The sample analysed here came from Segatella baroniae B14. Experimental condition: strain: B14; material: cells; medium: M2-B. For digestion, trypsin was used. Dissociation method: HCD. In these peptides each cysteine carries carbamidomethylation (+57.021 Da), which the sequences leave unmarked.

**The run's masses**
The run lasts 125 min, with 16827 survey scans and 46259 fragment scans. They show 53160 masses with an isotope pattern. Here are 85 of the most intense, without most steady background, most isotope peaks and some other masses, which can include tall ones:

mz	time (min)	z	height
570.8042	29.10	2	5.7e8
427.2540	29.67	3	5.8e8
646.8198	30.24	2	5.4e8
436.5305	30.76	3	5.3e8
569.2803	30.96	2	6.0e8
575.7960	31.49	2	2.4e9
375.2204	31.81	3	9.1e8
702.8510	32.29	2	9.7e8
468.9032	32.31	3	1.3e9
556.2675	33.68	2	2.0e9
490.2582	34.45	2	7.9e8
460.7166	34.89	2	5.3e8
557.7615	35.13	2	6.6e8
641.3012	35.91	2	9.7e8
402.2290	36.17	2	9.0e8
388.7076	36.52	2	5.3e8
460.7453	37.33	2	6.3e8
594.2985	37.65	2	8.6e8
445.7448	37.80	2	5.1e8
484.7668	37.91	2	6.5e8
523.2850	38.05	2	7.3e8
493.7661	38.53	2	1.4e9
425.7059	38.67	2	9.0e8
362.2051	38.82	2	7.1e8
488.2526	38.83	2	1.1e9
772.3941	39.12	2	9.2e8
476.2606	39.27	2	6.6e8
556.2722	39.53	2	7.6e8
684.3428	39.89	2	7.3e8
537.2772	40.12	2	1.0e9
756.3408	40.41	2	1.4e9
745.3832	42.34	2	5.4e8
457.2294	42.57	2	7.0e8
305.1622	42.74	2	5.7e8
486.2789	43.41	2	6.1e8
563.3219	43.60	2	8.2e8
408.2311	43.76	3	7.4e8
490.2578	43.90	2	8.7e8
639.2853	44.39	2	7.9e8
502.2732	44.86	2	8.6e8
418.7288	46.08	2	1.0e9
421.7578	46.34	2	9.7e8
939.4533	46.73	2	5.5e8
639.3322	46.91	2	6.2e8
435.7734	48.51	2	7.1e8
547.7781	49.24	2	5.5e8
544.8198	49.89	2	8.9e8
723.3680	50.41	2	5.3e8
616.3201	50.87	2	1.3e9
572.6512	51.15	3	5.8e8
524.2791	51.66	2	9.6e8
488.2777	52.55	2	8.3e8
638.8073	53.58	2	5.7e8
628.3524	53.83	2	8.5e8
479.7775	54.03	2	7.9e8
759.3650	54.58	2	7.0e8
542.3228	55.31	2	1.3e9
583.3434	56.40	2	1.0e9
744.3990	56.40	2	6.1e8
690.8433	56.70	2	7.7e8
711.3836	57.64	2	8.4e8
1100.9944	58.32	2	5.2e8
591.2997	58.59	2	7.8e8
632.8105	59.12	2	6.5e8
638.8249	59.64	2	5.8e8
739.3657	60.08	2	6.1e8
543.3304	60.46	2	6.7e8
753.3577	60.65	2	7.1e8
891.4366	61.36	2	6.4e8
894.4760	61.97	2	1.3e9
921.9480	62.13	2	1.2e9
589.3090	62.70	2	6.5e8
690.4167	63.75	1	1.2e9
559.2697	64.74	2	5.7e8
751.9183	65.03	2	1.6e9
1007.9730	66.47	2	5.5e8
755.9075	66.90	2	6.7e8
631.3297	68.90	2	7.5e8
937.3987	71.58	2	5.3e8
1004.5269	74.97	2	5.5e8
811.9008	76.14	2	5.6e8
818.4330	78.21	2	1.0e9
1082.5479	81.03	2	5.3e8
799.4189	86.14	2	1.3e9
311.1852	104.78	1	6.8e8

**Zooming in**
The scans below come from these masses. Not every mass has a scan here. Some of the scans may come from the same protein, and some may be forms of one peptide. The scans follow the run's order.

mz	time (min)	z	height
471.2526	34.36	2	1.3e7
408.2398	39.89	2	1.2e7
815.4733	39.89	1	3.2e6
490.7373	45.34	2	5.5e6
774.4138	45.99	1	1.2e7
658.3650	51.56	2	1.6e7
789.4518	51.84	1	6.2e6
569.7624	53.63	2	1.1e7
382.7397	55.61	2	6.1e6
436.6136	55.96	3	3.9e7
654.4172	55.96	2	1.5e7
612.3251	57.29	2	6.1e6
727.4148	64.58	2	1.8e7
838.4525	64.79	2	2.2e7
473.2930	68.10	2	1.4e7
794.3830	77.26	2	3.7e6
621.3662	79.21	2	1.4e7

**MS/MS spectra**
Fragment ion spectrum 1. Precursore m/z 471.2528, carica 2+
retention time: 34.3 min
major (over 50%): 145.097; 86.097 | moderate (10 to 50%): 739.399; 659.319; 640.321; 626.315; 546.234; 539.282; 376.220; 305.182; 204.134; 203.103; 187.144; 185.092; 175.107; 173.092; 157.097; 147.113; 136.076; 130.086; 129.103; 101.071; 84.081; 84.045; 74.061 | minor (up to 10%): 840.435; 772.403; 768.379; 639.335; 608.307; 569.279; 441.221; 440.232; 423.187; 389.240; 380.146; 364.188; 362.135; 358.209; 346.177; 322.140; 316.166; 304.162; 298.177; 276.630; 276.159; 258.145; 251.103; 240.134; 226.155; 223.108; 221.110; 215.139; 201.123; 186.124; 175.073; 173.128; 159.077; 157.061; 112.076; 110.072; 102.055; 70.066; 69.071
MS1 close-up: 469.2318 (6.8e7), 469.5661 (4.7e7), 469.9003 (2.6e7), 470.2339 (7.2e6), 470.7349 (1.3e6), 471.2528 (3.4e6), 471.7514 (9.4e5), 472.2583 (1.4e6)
Leading candidate: TTISYATGK (strong)
Protein: Uncharacterized protein (PBR_1968, D8DWD8, Segatella baroniae)
Peaks accounted for:
- 147.113: y1
- 204.134: y2
- 305.182: y3
- 376.220: y4
- 539.282: y5
- 626.315: y6
- 739.399: y7
- 203.103: b2
- 129.103: y1-H2O
- 130.086: y1-NH3
- 186.124: y2-H2O
- 358.209: y4-H2O
- 608.307: y6-H2O
- 185.092: b2-H2O
- 298.177: b3-H2O
- 74.061: a1
- 175.107: a2
- 145.097: int(AT-CO)
- 159.077: int(TG)
- 173.092: int(AT)
- 173.128: int(IS-CO)
- 187.144: int(TI-CO)
- 201.123: int(IS)
- 215.139: int(TI)
- 223.108: int(SY-CO)
- 251.103: int(SY)
- 322.140: int(SYA)
- 346.177: int(ISY-H2O)
- 364.188: int(ISY)
- 423.187: int(SYAT)
- 84.081: Imm-K-NH3
- 86.097: Imm-L/I
- 136.076: Imm-Y

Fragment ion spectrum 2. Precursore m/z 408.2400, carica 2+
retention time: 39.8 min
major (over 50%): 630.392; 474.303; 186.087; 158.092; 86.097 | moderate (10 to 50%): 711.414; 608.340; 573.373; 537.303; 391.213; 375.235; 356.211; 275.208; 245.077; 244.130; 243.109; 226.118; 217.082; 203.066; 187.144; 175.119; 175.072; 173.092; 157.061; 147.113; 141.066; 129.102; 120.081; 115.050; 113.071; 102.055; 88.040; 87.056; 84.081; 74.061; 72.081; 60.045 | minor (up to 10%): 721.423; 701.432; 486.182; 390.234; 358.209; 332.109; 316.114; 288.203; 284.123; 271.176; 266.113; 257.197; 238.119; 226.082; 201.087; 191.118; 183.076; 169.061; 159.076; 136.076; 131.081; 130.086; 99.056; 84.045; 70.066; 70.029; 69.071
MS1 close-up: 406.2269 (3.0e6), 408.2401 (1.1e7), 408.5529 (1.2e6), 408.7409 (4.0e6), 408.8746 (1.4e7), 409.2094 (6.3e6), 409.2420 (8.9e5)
Leading candidate: NAGVVSLR (very strong)
Protein: Uncharacterized protein (PBR_1968, D8DWD8, Segatella baroniae)
Peaks accounted for:
- 175.119: y1
- 288.203: y2
- 375.235: y3
- 474.303: y4
- 573.373: y5
- 630.392: y6
- 701.432: y7
- 186.087: b2
- 243.109: b3
- 271.176: y2-NH3
- 358.209: y3-NH3
- 169.061: b2-NH3
- 226.082: b3-NH3
- 87.056: a1
- 158.092: a2
- 60.045: Imm-S
- 72.081: Imm-V
- 86.097: Imm-L/I
Likely interfering peptide: SDEATIAFDKK (3+, m/z 408.87): y1 147.113, b2 203.066, y2 275.208, b3 332.109, y3 390.234, y4 537.303, y5 608.340, y6 721.423

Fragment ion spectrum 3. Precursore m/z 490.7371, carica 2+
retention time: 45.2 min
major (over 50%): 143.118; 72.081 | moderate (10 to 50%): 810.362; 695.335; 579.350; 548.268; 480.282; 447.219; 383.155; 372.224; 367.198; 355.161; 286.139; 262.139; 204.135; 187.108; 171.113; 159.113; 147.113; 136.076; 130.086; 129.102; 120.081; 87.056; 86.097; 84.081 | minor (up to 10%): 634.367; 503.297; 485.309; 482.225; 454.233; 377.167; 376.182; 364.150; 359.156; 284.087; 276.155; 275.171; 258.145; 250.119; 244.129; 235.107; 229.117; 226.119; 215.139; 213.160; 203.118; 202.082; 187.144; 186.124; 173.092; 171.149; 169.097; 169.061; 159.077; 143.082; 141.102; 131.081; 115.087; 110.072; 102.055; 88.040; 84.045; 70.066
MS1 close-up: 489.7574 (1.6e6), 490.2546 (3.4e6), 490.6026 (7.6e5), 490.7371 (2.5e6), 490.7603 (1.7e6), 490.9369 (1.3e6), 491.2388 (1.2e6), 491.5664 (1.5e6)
Leading candidate: GLDFTANDK (very strong)
Protein: Uncharacterized protein (PBR_1968, D8DWD8, Segatella baroniae)
Peaks accounted for:
- 147.113: y1
- 262.139: y2
- 376.182: y3
- 447.219: y4
- 548.268: y5
- 695.335: y6
- 810.362: y7
- 171.113: b2
- 286.139: b3
- 129.102: y1-H2O
- 130.086: y1-NH3
- 244.129: y2-H2O
- 359.156: y3-NH3
- 143.118: a2
- 258.145: a3
- 482.225: p-NH3 2+
- 364.150: int(DFT)
- 84.081: Imm-K-NH3
- 86.097: Imm-L/I
- 87.056: Imm-N
- 88.040: Imm-D
- 120.081: Imm-F

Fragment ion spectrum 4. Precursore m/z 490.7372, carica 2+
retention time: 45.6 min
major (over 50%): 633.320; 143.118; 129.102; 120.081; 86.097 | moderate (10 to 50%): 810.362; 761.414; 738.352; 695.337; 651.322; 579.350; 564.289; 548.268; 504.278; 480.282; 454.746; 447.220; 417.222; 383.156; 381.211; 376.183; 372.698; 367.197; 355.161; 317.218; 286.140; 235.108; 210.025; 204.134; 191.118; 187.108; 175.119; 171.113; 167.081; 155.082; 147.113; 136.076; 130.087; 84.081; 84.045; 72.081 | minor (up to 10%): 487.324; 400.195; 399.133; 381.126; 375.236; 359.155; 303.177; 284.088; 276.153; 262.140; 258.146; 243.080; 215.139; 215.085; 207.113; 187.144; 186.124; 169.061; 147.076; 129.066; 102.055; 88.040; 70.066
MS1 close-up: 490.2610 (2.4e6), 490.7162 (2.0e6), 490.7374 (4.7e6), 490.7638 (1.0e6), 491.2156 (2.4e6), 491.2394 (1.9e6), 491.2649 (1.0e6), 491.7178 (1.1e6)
Same precursor as scan 3 and at about the same time. The peaks in common include that scan's b3, y1, y2, y3, y4, y5, y6 and y7.
Leading candidate: GLDFTANDK (very strong)
Protein: Uncharacterized protein (PBR_1968, D8DWD8, Segatella baroniae)
Peaks accounted for:
- 147.113: y1
- 262.140: y2
- 376.183: y3
- 447.220: y4
- 548.268: y5
- 695.337: y6
- 810.362: y7
- 171.113: b2
- 286.140: b3
- 129.102: y1-H2O
- 130.087: y1-NH3
- 359.155: y3-NH3
- 143.118: a2
- 258.146: a3
- 84.081: Imm-K-NH3
- 86.097: Imm-L/I
- 88.040: Imm-D
- 120.081: Imm-F

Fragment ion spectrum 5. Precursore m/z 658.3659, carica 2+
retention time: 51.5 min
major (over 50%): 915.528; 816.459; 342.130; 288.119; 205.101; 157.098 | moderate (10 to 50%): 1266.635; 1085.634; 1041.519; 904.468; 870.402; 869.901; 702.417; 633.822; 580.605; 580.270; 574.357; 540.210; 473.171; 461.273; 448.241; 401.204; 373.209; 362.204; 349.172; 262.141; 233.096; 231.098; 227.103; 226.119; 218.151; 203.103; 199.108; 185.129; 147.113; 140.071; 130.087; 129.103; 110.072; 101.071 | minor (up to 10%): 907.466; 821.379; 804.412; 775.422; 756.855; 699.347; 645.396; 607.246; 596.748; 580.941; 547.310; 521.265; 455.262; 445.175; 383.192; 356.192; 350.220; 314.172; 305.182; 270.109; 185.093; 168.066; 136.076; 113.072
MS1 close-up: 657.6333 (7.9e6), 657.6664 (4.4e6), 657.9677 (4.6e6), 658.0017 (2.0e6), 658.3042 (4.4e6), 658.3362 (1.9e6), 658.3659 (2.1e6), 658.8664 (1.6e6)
Leading candidate: TEGLVNGAIVGSAK (very strong)
Protein: Uncharacterized protein (PBR_1968, D8DWD8, Segatella baroniae)
Peaks accounted for:
- 147.113: y1
- 218.151: y2
- 305.182: y3
- 362.204: y4
- 461.273: y5
- 574.357: y6
- 645.396: y7
- 702.417: y8
- 816.459: y9
- 915.528: y10
- 1085.634: y12
- 231.098: b2
- 288.119: b3
- 401.204: b4
- 129.103: y1-H2O
- 130.087: y1-NH3
- 270.109: b3-H2O
- 383.192: b4-H2O
- 203.103: a2
- 373.209: a4
- 157.098: int(VG)
- 185.129: int(AI)
- 356.192: int(NGAI)

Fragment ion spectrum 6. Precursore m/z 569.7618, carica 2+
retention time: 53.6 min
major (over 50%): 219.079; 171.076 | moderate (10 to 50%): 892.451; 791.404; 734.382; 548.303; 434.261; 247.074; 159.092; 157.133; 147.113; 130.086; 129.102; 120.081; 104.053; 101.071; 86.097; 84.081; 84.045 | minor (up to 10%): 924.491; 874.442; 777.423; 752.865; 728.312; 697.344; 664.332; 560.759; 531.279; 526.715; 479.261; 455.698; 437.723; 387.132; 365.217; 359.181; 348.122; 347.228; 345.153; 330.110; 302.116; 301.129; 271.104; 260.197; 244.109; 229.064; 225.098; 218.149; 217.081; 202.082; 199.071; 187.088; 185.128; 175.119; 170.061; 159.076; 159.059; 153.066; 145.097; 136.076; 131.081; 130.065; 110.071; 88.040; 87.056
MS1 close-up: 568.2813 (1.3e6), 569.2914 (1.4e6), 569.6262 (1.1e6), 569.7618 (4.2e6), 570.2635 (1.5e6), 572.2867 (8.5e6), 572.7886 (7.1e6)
Leading candidate: DMTGWNSSLK (very strong)
Protein: Uncharacterized protein (PBR_1968, D8DWD8, Segatella baroniae)
Peaks accounted for:
- 147.113: y1
- 260.197: y2
- 347.228: y3
- 434.261: y4
- 548.303: y5
- 734.382: y6
- 791.404: y7
- 892.451: y8
- 247.074: b2
- 348.122: b3
- 129.102: y1-H2O
- 130.086: y1-NH3
- 531.279: y5-NH3
- 359.181: y6-NH3 2+
- 874.442: y8-H2O
- 437.723: y8-H2O 2+
- 229.064: b2-H2O
- 330.110: b3-H2O
- 387.132: b4-H2O
- 88.040: a1
- 219.079: a2
- 560.759: p-H2O 2+
- 131.081: int(TG-CO)
- 159.076: int(TG)
- 202.082: int(NS)
- 244.109: int(GW)
- 301.129: int(WN)
- 345.153: int(TGW)
- 84.081: Imm-K-NH3
- 86.097: Imm-L/I
- 87.056: Imm-N
- 104.053: Imm-M
- 159.092: Imm-W
Likely interfering peptide: ALQSGTSHFLGQNFAK (3+, m/z 569.29): b2 185.128, y2 218.149, y3 365.217, y4 479.261, y7 777.423, y8 924.491

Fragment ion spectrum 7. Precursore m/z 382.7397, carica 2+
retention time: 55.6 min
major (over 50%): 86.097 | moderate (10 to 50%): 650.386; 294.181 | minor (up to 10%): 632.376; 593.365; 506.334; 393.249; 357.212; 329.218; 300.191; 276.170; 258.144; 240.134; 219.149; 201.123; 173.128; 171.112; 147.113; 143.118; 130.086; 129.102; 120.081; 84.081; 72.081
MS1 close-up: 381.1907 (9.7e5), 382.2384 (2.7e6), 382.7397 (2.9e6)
Leading candidate: LGSLVFK as its M+1 isotope (very strong)
Protein: Uncharacterized protein (PBR_1968, D8DWD8, Segatella baroniae)
Peaks accounted for:
- 147.113: y1
- 294.181: y2
- 393.249: y3
- 506.334: y4
- 593.365: y5
- 650.386: y6
- 171.112: b2
- 258.144: b3
- 129.102: y1-H2O
- 130.086: y1-NH3
- 276.170: y2-H2O
- 632.376: y6-H2O
- 240.134: b3-H2O
- 143.118: a2
- 173.128: int(SL-CO)
- 201.123: int(SL)
- 300.191: int(SLV)
- 357.212: int(GSLV)
- 72.081: Imm-V
- 84.081: Imm-K-NH3
- 86.097: Imm-L/I
- 120.081: Imm-F

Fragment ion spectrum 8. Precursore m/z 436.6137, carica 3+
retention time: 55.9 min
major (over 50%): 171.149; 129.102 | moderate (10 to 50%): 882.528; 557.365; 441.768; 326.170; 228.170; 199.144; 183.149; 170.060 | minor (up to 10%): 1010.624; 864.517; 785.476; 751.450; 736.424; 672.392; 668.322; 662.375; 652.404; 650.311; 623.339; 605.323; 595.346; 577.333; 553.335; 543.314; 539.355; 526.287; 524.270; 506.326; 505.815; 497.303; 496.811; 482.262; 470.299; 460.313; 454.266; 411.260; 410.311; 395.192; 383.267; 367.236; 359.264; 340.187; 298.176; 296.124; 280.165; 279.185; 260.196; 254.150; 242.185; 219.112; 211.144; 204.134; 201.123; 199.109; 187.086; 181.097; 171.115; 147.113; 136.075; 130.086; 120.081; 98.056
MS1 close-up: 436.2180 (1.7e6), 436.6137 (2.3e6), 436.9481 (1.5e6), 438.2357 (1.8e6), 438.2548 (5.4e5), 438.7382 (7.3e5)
Leading candidate: VVVKPLDPTVLK (very strong)
Protein: Uncharacterized protein (PBR_1968, D8DWD8, Segatella baroniae)
Peaks accounted for:
- 147.113: y1
- 260.196: y2
- 359.264: y3
- 460.313: y4
- 557.365: y5
- 279.185: y5 2+
- 672.392: y6
- 785.476: y7
- 882.528: y8
- 441.768: y8 2+
- 1010.624: y9
- 505.815: y9 2+
- 199.144: b2
- 129.102: y1-H2O
- 130.086: y1-NH3
- 242.185: y2-H2O
- 539.355: y5-H2O
- 864.517: y8-H2O
- 496.811: y9-H2O 2+
- 497.303: y9-NH3 2+
- 367.236: b7-H2O 2+
- 171.149: a2
- 181.097: int(PT-H2O)
- 183.149: int(PL-CO)
- 199.109: int(PT)
- 201.123: int(TV)
- 211.144: int(PL)
- 228.170: int(VK)
- 280.165: int(PTV-H2O)
- 298.176: int(PTV)
- 326.170: int(PLD)
- 411.260: int(PTVL)
- 454.266: int(KPLD)
- 524.270: int(PLDPT)
- 623.339: int(PLDPTV)

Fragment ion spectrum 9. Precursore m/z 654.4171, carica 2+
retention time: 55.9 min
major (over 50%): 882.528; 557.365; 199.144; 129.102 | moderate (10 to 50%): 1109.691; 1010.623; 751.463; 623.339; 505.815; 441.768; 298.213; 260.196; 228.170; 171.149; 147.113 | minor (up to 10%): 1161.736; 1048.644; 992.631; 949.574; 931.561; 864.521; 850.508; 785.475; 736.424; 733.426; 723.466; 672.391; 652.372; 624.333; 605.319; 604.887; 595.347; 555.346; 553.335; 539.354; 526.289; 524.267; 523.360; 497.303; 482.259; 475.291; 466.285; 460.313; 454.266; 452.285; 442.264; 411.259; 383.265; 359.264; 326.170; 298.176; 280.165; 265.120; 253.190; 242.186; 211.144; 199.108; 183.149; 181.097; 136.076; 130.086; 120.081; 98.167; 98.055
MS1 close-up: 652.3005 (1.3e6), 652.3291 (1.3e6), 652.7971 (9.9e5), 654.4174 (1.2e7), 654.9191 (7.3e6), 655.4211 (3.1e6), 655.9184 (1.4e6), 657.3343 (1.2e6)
Same neutral mass as scan 8, in a different charge state and at about the same time. The peaks in common include that scan's y4, y5, y6, y7, y8, y8 2+, y9 and y9 2+.
Leading candidate: VVVKPLDPTVLK (very strong)
Protein: Uncharacterized protein (PBR_1968, D8DWD8, Segatella baroniae)
Peaks accounted for:
- 147.113: y1
- 260.196: y2
- 359.264: y3
- 460.313: y4
- 557.365: y5
- 672.391: y6
- 785.475: y7
- 882.528: y8
- 441.768: y8 2+
- 1010.623: y9
- 505.815: y9 2+
- 1109.691: y10
- 555.346: y10 2+
- 604.887: y11 2+
- 199.144: b2
- 298.213: b3
- 523.360: b5
- 751.463: b7
- 949.574: b9
- 475.291: b9 2+
- 1048.644: b10
- 129.102: y1-H2O
- 130.086: y1-NH3
- 242.186: y2-H2O
- 539.354: y5-H2O
- 864.521: y8-H2O
- 497.303: y9-NH3 2+
- 931.561: b9-H2O
- 466.285: b9-H2O 2+
- 171.149: a2
- 181.097: int(PT-H2O)
- 183.149: int(PL-CO)
- 199.108: int(PT)
- 211.144: int(PL)
- 228.170: int(VK)
- 280.165: int(PTV-H2O)
- 298.176: int(PTV)
- 326.170: int(PLD)
- 411.259: int(PTVL)
- 454.266: int(KPLD)
- 524.267: int(PLDPT)
- 623.339: int(PLDPTV)

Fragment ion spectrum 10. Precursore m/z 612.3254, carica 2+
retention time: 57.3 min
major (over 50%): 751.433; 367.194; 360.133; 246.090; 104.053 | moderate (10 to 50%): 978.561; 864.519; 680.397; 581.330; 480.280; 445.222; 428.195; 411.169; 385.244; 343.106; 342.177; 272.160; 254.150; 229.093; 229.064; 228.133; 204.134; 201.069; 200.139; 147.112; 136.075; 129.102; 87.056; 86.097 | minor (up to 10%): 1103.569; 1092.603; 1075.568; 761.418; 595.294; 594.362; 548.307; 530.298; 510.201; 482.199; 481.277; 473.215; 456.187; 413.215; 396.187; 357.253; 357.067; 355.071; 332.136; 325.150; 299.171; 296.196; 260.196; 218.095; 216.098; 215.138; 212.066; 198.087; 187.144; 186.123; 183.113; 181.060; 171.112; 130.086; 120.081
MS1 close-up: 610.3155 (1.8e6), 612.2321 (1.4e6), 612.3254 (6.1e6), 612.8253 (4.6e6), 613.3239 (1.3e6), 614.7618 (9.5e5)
Leading candidate: MNNIAVTIYGK (very strong)
Protein: Uncharacterized protein (PBR_1968, D8DWD8, Segatella baroniae)
Peaks accounted for:
- 147.112: y1
- 204.134: y2
- 367.194: y3
- 480.280: y4
- 581.330: y5
- 680.397: y6
- 751.433: y7
- 864.519: y8
- 978.561: y9
- 1092.603: y10
- 246.090: b2
- 360.133: b3
- 473.215: b4
- 129.102: y1-H2O
- 130.086: y1-NH3
- 186.123: y2-H2O
- 1075.568: y10-NH3
- 229.064: b2-NH3
- 343.106: b3-NH3
- 456.187: b4-NH3
- 218.095: a2
- 332.136: a3
- 445.222: a4
- 171.112: int(AV)
- 187.144: int(TI-CO)
- 200.139: int(NI-CO)
- 215.138: int(TI)
- 228.133: int(NI)
- 229.093: int(NN)
- 254.150: int(AVT-H2O)
- 272.160: int(AVT)
- 299.171: int(NIA)
- 342.177: int(NNI)
- 385.244: int(IAVT)
- 413.215: int(NNIA)
- 86.097: Imm-L/I
- 87.056: Imm-N
- 104.053: Imm-M
- 136.075: Imm-Y

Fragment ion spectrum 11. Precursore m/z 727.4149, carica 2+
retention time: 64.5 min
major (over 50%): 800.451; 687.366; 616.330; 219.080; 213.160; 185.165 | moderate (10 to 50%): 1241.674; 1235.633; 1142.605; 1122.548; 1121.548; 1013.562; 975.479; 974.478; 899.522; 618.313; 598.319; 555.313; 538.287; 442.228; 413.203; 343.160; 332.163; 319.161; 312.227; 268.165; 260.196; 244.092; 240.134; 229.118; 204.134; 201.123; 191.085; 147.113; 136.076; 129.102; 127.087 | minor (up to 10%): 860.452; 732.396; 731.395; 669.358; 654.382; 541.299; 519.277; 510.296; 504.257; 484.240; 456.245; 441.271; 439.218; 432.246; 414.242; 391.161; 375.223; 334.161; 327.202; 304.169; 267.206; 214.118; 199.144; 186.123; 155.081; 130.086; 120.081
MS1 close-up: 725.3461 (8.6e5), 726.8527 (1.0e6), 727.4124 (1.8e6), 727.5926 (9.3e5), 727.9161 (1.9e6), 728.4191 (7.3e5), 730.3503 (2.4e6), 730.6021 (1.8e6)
Leading candidate: IVVENVIAPSLDGK (very strong)
Protein: Uncharacterized protein (PBR_1968, D8DWD8, Segatella baroniae)
Peaks accounted for:
- 147.113: y1
- 204.134: y2
- 319.161: y3
- 432.246: y4
- 519.277: y5
- 616.330: y6
- 687.366: y7
- 800.451: y8
- 899.522: y9
- 1013.562: y10
- 1142.605: y11
- 1241.674: y12
- 213.160: b2
- 312.227: b3
- 441.271: b4
- 555.313: b5
- 654.382: b6
- 129.102: y1-H2O
- 130.086: y1-NH3
- 186.123: y2-H2O
- 598.319: y6-H2O
- 669.358: y7-H2O
- 538.287: b5-NH3
- 185.165: a2
- 199.144: int(VV)
- 201.123: int(SL)
- 214.118: int(NV)
- 229.118: int(VE)
- 244.092: int(EN)
- 327.202: int(NVI)
- 343.160: int(VEN)
- 413.203: int(PSLD)
- 442.228: int(VVEN)
- 456.245: int(ENVI)
Likely interfering peptide: M(+15.99)ALFDQINEDIK (2+, m/z 726.85): b2 219.080, y2 260.196, b3 332.163, y3 375.223, y5 618.313, y6 731.395, y8 974.478, y9 1121.548

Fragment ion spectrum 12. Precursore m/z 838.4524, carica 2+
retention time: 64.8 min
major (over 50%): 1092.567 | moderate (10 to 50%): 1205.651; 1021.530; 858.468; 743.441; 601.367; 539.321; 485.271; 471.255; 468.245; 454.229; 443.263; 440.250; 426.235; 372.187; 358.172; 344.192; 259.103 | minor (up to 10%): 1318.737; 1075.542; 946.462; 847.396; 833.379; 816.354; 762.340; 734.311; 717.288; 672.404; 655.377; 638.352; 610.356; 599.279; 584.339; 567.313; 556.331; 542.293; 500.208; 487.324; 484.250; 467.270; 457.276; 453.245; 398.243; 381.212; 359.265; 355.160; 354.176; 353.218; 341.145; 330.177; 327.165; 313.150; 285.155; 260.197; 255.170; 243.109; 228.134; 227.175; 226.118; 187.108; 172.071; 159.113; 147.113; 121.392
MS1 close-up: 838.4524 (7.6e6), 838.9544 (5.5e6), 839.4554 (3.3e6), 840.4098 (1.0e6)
Leading candidate: VSGNLIAYDAANQVIK (very strong)
Protein: Uncharacterized protein (PBR_1968, D8DWD8, Segatella baroniae)
Peaks accounted for:
- 147.113: y1
- 260.197: y2
- 359.265: y3
- 487.324: y4
- 601.367: y5
- 672.404: y6
- 743.441: y7
- 858.468: y8
- 1021.530: y9
- 1092.567: y10
- 1205.651: y11
- 1318.737: y12
- 187.108: b2
- 358.172: b4
- 471.255: b5
- 584.339: b6
- 655.377: b7
- 1075.542: b11
- 226.118: b3-H2O
- 341.145: b4-NH3
- 453.245: b5-H2O
- 454.229: b5-NH3
- 567.313: b6-NH3
- 638.352: b7-NH3
- 159.113: a2
- 330.177: a4
- 443.263: a5
- 172.071: int(GN)
- 227.175: int(LI)
- 228.134: int(NL)
- 243.109: int(NQ)
- 259.103: int(SGN)
- 285.155: int(GNL)
- 372.187: int(SGNL)
- 398.243: int(GNLI)

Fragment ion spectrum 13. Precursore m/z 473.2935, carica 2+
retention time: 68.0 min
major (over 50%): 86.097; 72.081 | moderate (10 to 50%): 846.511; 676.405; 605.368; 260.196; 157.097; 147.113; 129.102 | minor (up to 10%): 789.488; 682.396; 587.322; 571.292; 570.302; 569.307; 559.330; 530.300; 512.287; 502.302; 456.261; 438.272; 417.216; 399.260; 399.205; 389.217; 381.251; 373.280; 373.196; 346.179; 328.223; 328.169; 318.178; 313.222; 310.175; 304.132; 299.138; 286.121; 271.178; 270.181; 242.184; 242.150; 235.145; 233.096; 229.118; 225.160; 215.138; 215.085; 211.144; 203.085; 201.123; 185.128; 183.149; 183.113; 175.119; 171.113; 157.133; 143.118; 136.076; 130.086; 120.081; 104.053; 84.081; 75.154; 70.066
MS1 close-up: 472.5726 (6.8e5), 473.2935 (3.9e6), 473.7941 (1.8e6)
Leading candidate: VGLAMTLLK (very strong)
Protein: Uncharacterized protein (PBR_1968, D8DWD8, Segatella baroniae)
Peaks accounted for:
- 147.113: y1
- 260.196: y2
- 373.280: y3
- 605.368: y5
- 676.405: y6
- 789.488: y7
- 846.511: y8
- 157.097: b2
- 270.181: b3
- 130.086: y1-NH3
- 129.102: a2
- 242.184: a3
- 143.118: int(GL-CO)
- 157.133: int(LA-CO)
- 171.113: int(GL)
- 185.128: int(LA)
- 203.085: int(AM)
- 215.085: int(MT-H2O)
- 215.138: int(TL)
- 233.096: int(MT)
- 242.150: int(GLA)
- 286.121: int(AMT-H2O)
- 304.132: int(AMT)
- 328.169: int(MTL-H2O)
- 328.223: int(TLL)
- 346.179: int(MTL)
- 417.216: int(LAMT)
- 72.081: Imm-V
- 84.081: Imm-K-NH3
- 86.097: Imm-L/I
- 104.053: Imm-M

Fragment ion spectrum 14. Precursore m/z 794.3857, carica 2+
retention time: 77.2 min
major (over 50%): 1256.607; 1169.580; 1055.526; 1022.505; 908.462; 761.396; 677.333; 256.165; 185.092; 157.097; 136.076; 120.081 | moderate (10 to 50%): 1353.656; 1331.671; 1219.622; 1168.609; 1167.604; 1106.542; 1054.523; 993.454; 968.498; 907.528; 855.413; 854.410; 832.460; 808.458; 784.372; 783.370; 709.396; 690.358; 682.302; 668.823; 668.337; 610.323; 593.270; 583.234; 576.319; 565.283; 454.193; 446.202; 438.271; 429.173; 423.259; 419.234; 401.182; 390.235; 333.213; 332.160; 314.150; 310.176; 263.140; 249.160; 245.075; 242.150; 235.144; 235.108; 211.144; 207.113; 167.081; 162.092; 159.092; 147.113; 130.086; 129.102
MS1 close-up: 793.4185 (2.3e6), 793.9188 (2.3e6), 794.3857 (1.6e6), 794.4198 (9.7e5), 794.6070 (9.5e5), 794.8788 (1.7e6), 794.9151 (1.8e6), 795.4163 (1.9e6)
Leading candidate: FSPSFNFANWGSVK (very strong)
Protein: Uncharacterized protein (PBR_1968, D8DWD8, Segatella baroniae)
Peaks accounted for:
- 147.113: y1
- 333.213: y3
- 390.235: y4
- 576.319: y5
- 690.358: y6
- 761.396: y7
- 908.462: y8
- 1022.505: y9
- 1169.580: y10
- 1256.607: y11
- 1353.656: y12
- 677.333: y12 2+
- 235.108: b2
- 332.160: b3
- 129.102: y1-H2O
- 130.086: y1-NH3
- 668.823: y12-NH3 2+
- 314.150: b3-H2O
- 401.182: b4-H2O
- 207.113: a2
- 167.081: int(SP-H2O)
- 185.092: int(SP)
- 446.202: int(PSFN)
- 593.270: int(PSFNF)
- 120.081: Imm-F
- 159.092: Imm-W
Likely interfering peptide: GVVYISLADNMLYK (2+, m/z 793.42): b2 157.097, b3 256.165, y2 310.176, y3 423.259, y6 783.370, y7 854.410, y9 1054.523, y10 1167.604

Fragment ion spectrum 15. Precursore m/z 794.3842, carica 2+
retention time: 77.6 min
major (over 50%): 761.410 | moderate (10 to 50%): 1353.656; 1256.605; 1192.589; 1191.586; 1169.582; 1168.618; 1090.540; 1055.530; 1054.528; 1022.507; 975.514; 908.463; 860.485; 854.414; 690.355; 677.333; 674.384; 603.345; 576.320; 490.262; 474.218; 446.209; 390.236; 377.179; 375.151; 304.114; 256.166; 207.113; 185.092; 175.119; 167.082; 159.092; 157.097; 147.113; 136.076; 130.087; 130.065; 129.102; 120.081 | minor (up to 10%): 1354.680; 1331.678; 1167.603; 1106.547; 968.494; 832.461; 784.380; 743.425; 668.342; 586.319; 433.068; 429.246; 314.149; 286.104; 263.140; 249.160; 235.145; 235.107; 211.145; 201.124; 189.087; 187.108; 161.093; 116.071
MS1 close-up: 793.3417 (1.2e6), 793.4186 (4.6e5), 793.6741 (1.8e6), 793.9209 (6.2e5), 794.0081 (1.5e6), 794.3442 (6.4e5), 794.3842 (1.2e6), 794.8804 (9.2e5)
Same precursor as scan 14 and at about the same time. Shared peaks include scan 14's y5, y6, y8, y9, y10, y11, y12 and y12 2+.
Leading candidate: FSPSFNFANWGSVK (very strong)
Protein: Uncharacterized protein (PBR_1968, D8DWD8, Segatella baroniae)
Peaks accounted for:
- 147.113: y1
- 390.236: y4
- 576.320: y5
- 690.355: y6
- 908.463: y8
- 1022.507: y9
- 1169.582: y10
- 1256.605: y11
- 1353.656: y12
- 677.333: y12 2+
- 235.107: b2
- 129.102: y1-H2O
- 130.087: y1-NH3
- 314.149: b3-H2O
- 207.113: a2
- 120.081: Imm-F
- 159.092: Imm-W
Likely interfering peptide: GVVYISLADNMLYK (2+, m/z 793.42): b2 157.097, b3 256.166, y5 668.342, y9 1054.528, y10 1167.603

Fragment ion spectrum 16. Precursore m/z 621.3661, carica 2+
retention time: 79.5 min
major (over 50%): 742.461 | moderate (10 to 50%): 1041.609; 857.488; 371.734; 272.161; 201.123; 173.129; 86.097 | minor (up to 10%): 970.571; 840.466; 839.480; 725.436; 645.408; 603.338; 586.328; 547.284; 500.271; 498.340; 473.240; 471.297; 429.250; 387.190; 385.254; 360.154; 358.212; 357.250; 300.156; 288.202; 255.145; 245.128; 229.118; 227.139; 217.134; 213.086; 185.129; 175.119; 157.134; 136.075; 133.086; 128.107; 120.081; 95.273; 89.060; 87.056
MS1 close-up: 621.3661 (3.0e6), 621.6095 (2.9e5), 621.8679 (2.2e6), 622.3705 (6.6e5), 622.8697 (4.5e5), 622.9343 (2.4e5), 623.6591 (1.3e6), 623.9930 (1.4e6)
Leading candidate: SLAIDPFIIPR (very strong)
Protein: Uncharacterized protein (PBR_1968, D8DWD8, Segatella baroniae)
Peaks accounted for:
- 175.119: y1
- 385.254: y3
- 498.340: y4
- 645.408: y5
- 742.461: y6
- 371.734: y6 2+
- 429.250: y7 2+
- 1041.609: y9
- 201.123: b2
- 272.161: b3
- 500.271: b5
- 255.145: y2-NH3
- 725.436: y6-NH3
- 840.466: y7-NH3
- 173.129: a2
- 157.134: int(LA-CO)
- 185.129: int(LA)
- 213.086: int(DP)
- 217.134: int(PF-CO)
- 229.118: int(ID)
- 245.128: int(PF)
- 300.156: int(AID)
- 358.212: int(PFI)
- 360.154: int(DPF)
- 471.297: int(PFII)
- 473.240: int(IDPF)
- 86.097: Imm-L/I
- 120.081: Imm-F

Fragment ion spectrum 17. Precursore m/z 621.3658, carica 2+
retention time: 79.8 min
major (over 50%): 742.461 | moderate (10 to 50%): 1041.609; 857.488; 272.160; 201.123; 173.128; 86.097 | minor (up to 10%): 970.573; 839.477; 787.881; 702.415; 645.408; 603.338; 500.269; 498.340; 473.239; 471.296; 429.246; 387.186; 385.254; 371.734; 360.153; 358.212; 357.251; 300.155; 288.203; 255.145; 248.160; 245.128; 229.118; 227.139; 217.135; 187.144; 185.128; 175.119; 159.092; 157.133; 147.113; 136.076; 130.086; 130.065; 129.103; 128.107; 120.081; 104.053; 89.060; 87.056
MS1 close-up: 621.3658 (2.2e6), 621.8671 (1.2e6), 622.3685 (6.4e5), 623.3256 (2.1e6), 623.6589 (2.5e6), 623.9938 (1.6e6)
Same precursor as scan 16 and at about the same time. Shared peaks include scan 16's y1, y3, y4, y5, y6, y6 2+, y7 2+ and y9.
Leading candidate: SLAIDPFIIPR (very strong)
Protein: Uncharacterized protein (PBR_1968, D8DWD8, Segatella baroniae)
Peaks accounted for:
- 175.119: y1
- 385.254: y3
- 498.340: y4
- 645.408: y5
- 742.461: y6
- 371.734: y6 2+
- 429.246: y7 2+
- 1041.609: y9
- 201.123: b2
- 272.160: b3
- 500.269: b5
- 255.145: y2-NH3
- 173.128: a2
- 157.133: int(LA-CO)
- 185.128: int(LA)
- 217.135: int(PF-CO)
- 229.118: int(ID)
- 245.128: int(PF)
- 300.155: int(AID)
- 358.212: int(PFI)
- 360.153: int(DPF)
- 471.296: int(PFII)
- 473.239: int(IDPF)
- 86.097: Imm-L/I
- 120.081: Imm-F

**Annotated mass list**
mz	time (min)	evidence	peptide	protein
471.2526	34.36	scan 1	TTISYATGK	Uncharacterized protein (D8DWD8)
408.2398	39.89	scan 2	NAGVVSLR	Uncharacterized protein (D8DWD8)
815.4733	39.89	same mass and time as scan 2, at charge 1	NAGVVSLR	Uncharacterized protein (D8DWD8)
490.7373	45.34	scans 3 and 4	GLDFTANDK	Uncharacterized protein (D8DWD8)
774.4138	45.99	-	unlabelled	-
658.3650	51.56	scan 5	TEGLVNGAIVGSAK	Uncharacterized protein (D8DWD8)
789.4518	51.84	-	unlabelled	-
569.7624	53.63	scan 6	DMTGWNSSLK	Uncharacterized protein (D8DWD8)
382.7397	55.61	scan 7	LGSLVFK as its M+1 isotope	Uncharacterized protein (D8DWD8)
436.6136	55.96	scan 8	VVVKPLDPTVLK	Uncharacterized protein (D8DWD8)
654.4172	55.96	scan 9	VVVKPLDPTVLK	Uncharacterized protein (D8DWD8)
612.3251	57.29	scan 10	MNNIAVTIYGK	Uncharacterized protein (D8DWD8)
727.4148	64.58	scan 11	IVVENVIAPSLDGK	Uncharacterized protein (D8DWD8)
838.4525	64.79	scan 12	VSGNLIAYDAANQVIK	Uncharacterized protein (D8DWD8)
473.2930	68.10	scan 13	VGLAMTLLK	Uncharacterized protein (D8DWD8)
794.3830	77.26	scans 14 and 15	FSPSFNFANWGSVK	Uncharacterized protein (D8DWD8)
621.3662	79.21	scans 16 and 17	SLAIDPFIIPR	Uncharacterized protein (D8DWD8)

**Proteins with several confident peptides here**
- Scans 1, 2, 3, 4, 5, 6, 7, 8, 9, 10, 11, 12, 13, 14, 15, 16 and 17: 13 peptides of Uncharacterized protein (PBR_1968, D8DWD8, Segatella baroniae). These scans cover residues 237-252, 263-271, 277-290, 294-316, 354-388, 465-474, 520-533, 542-553 and 587-597 of its 603 residues.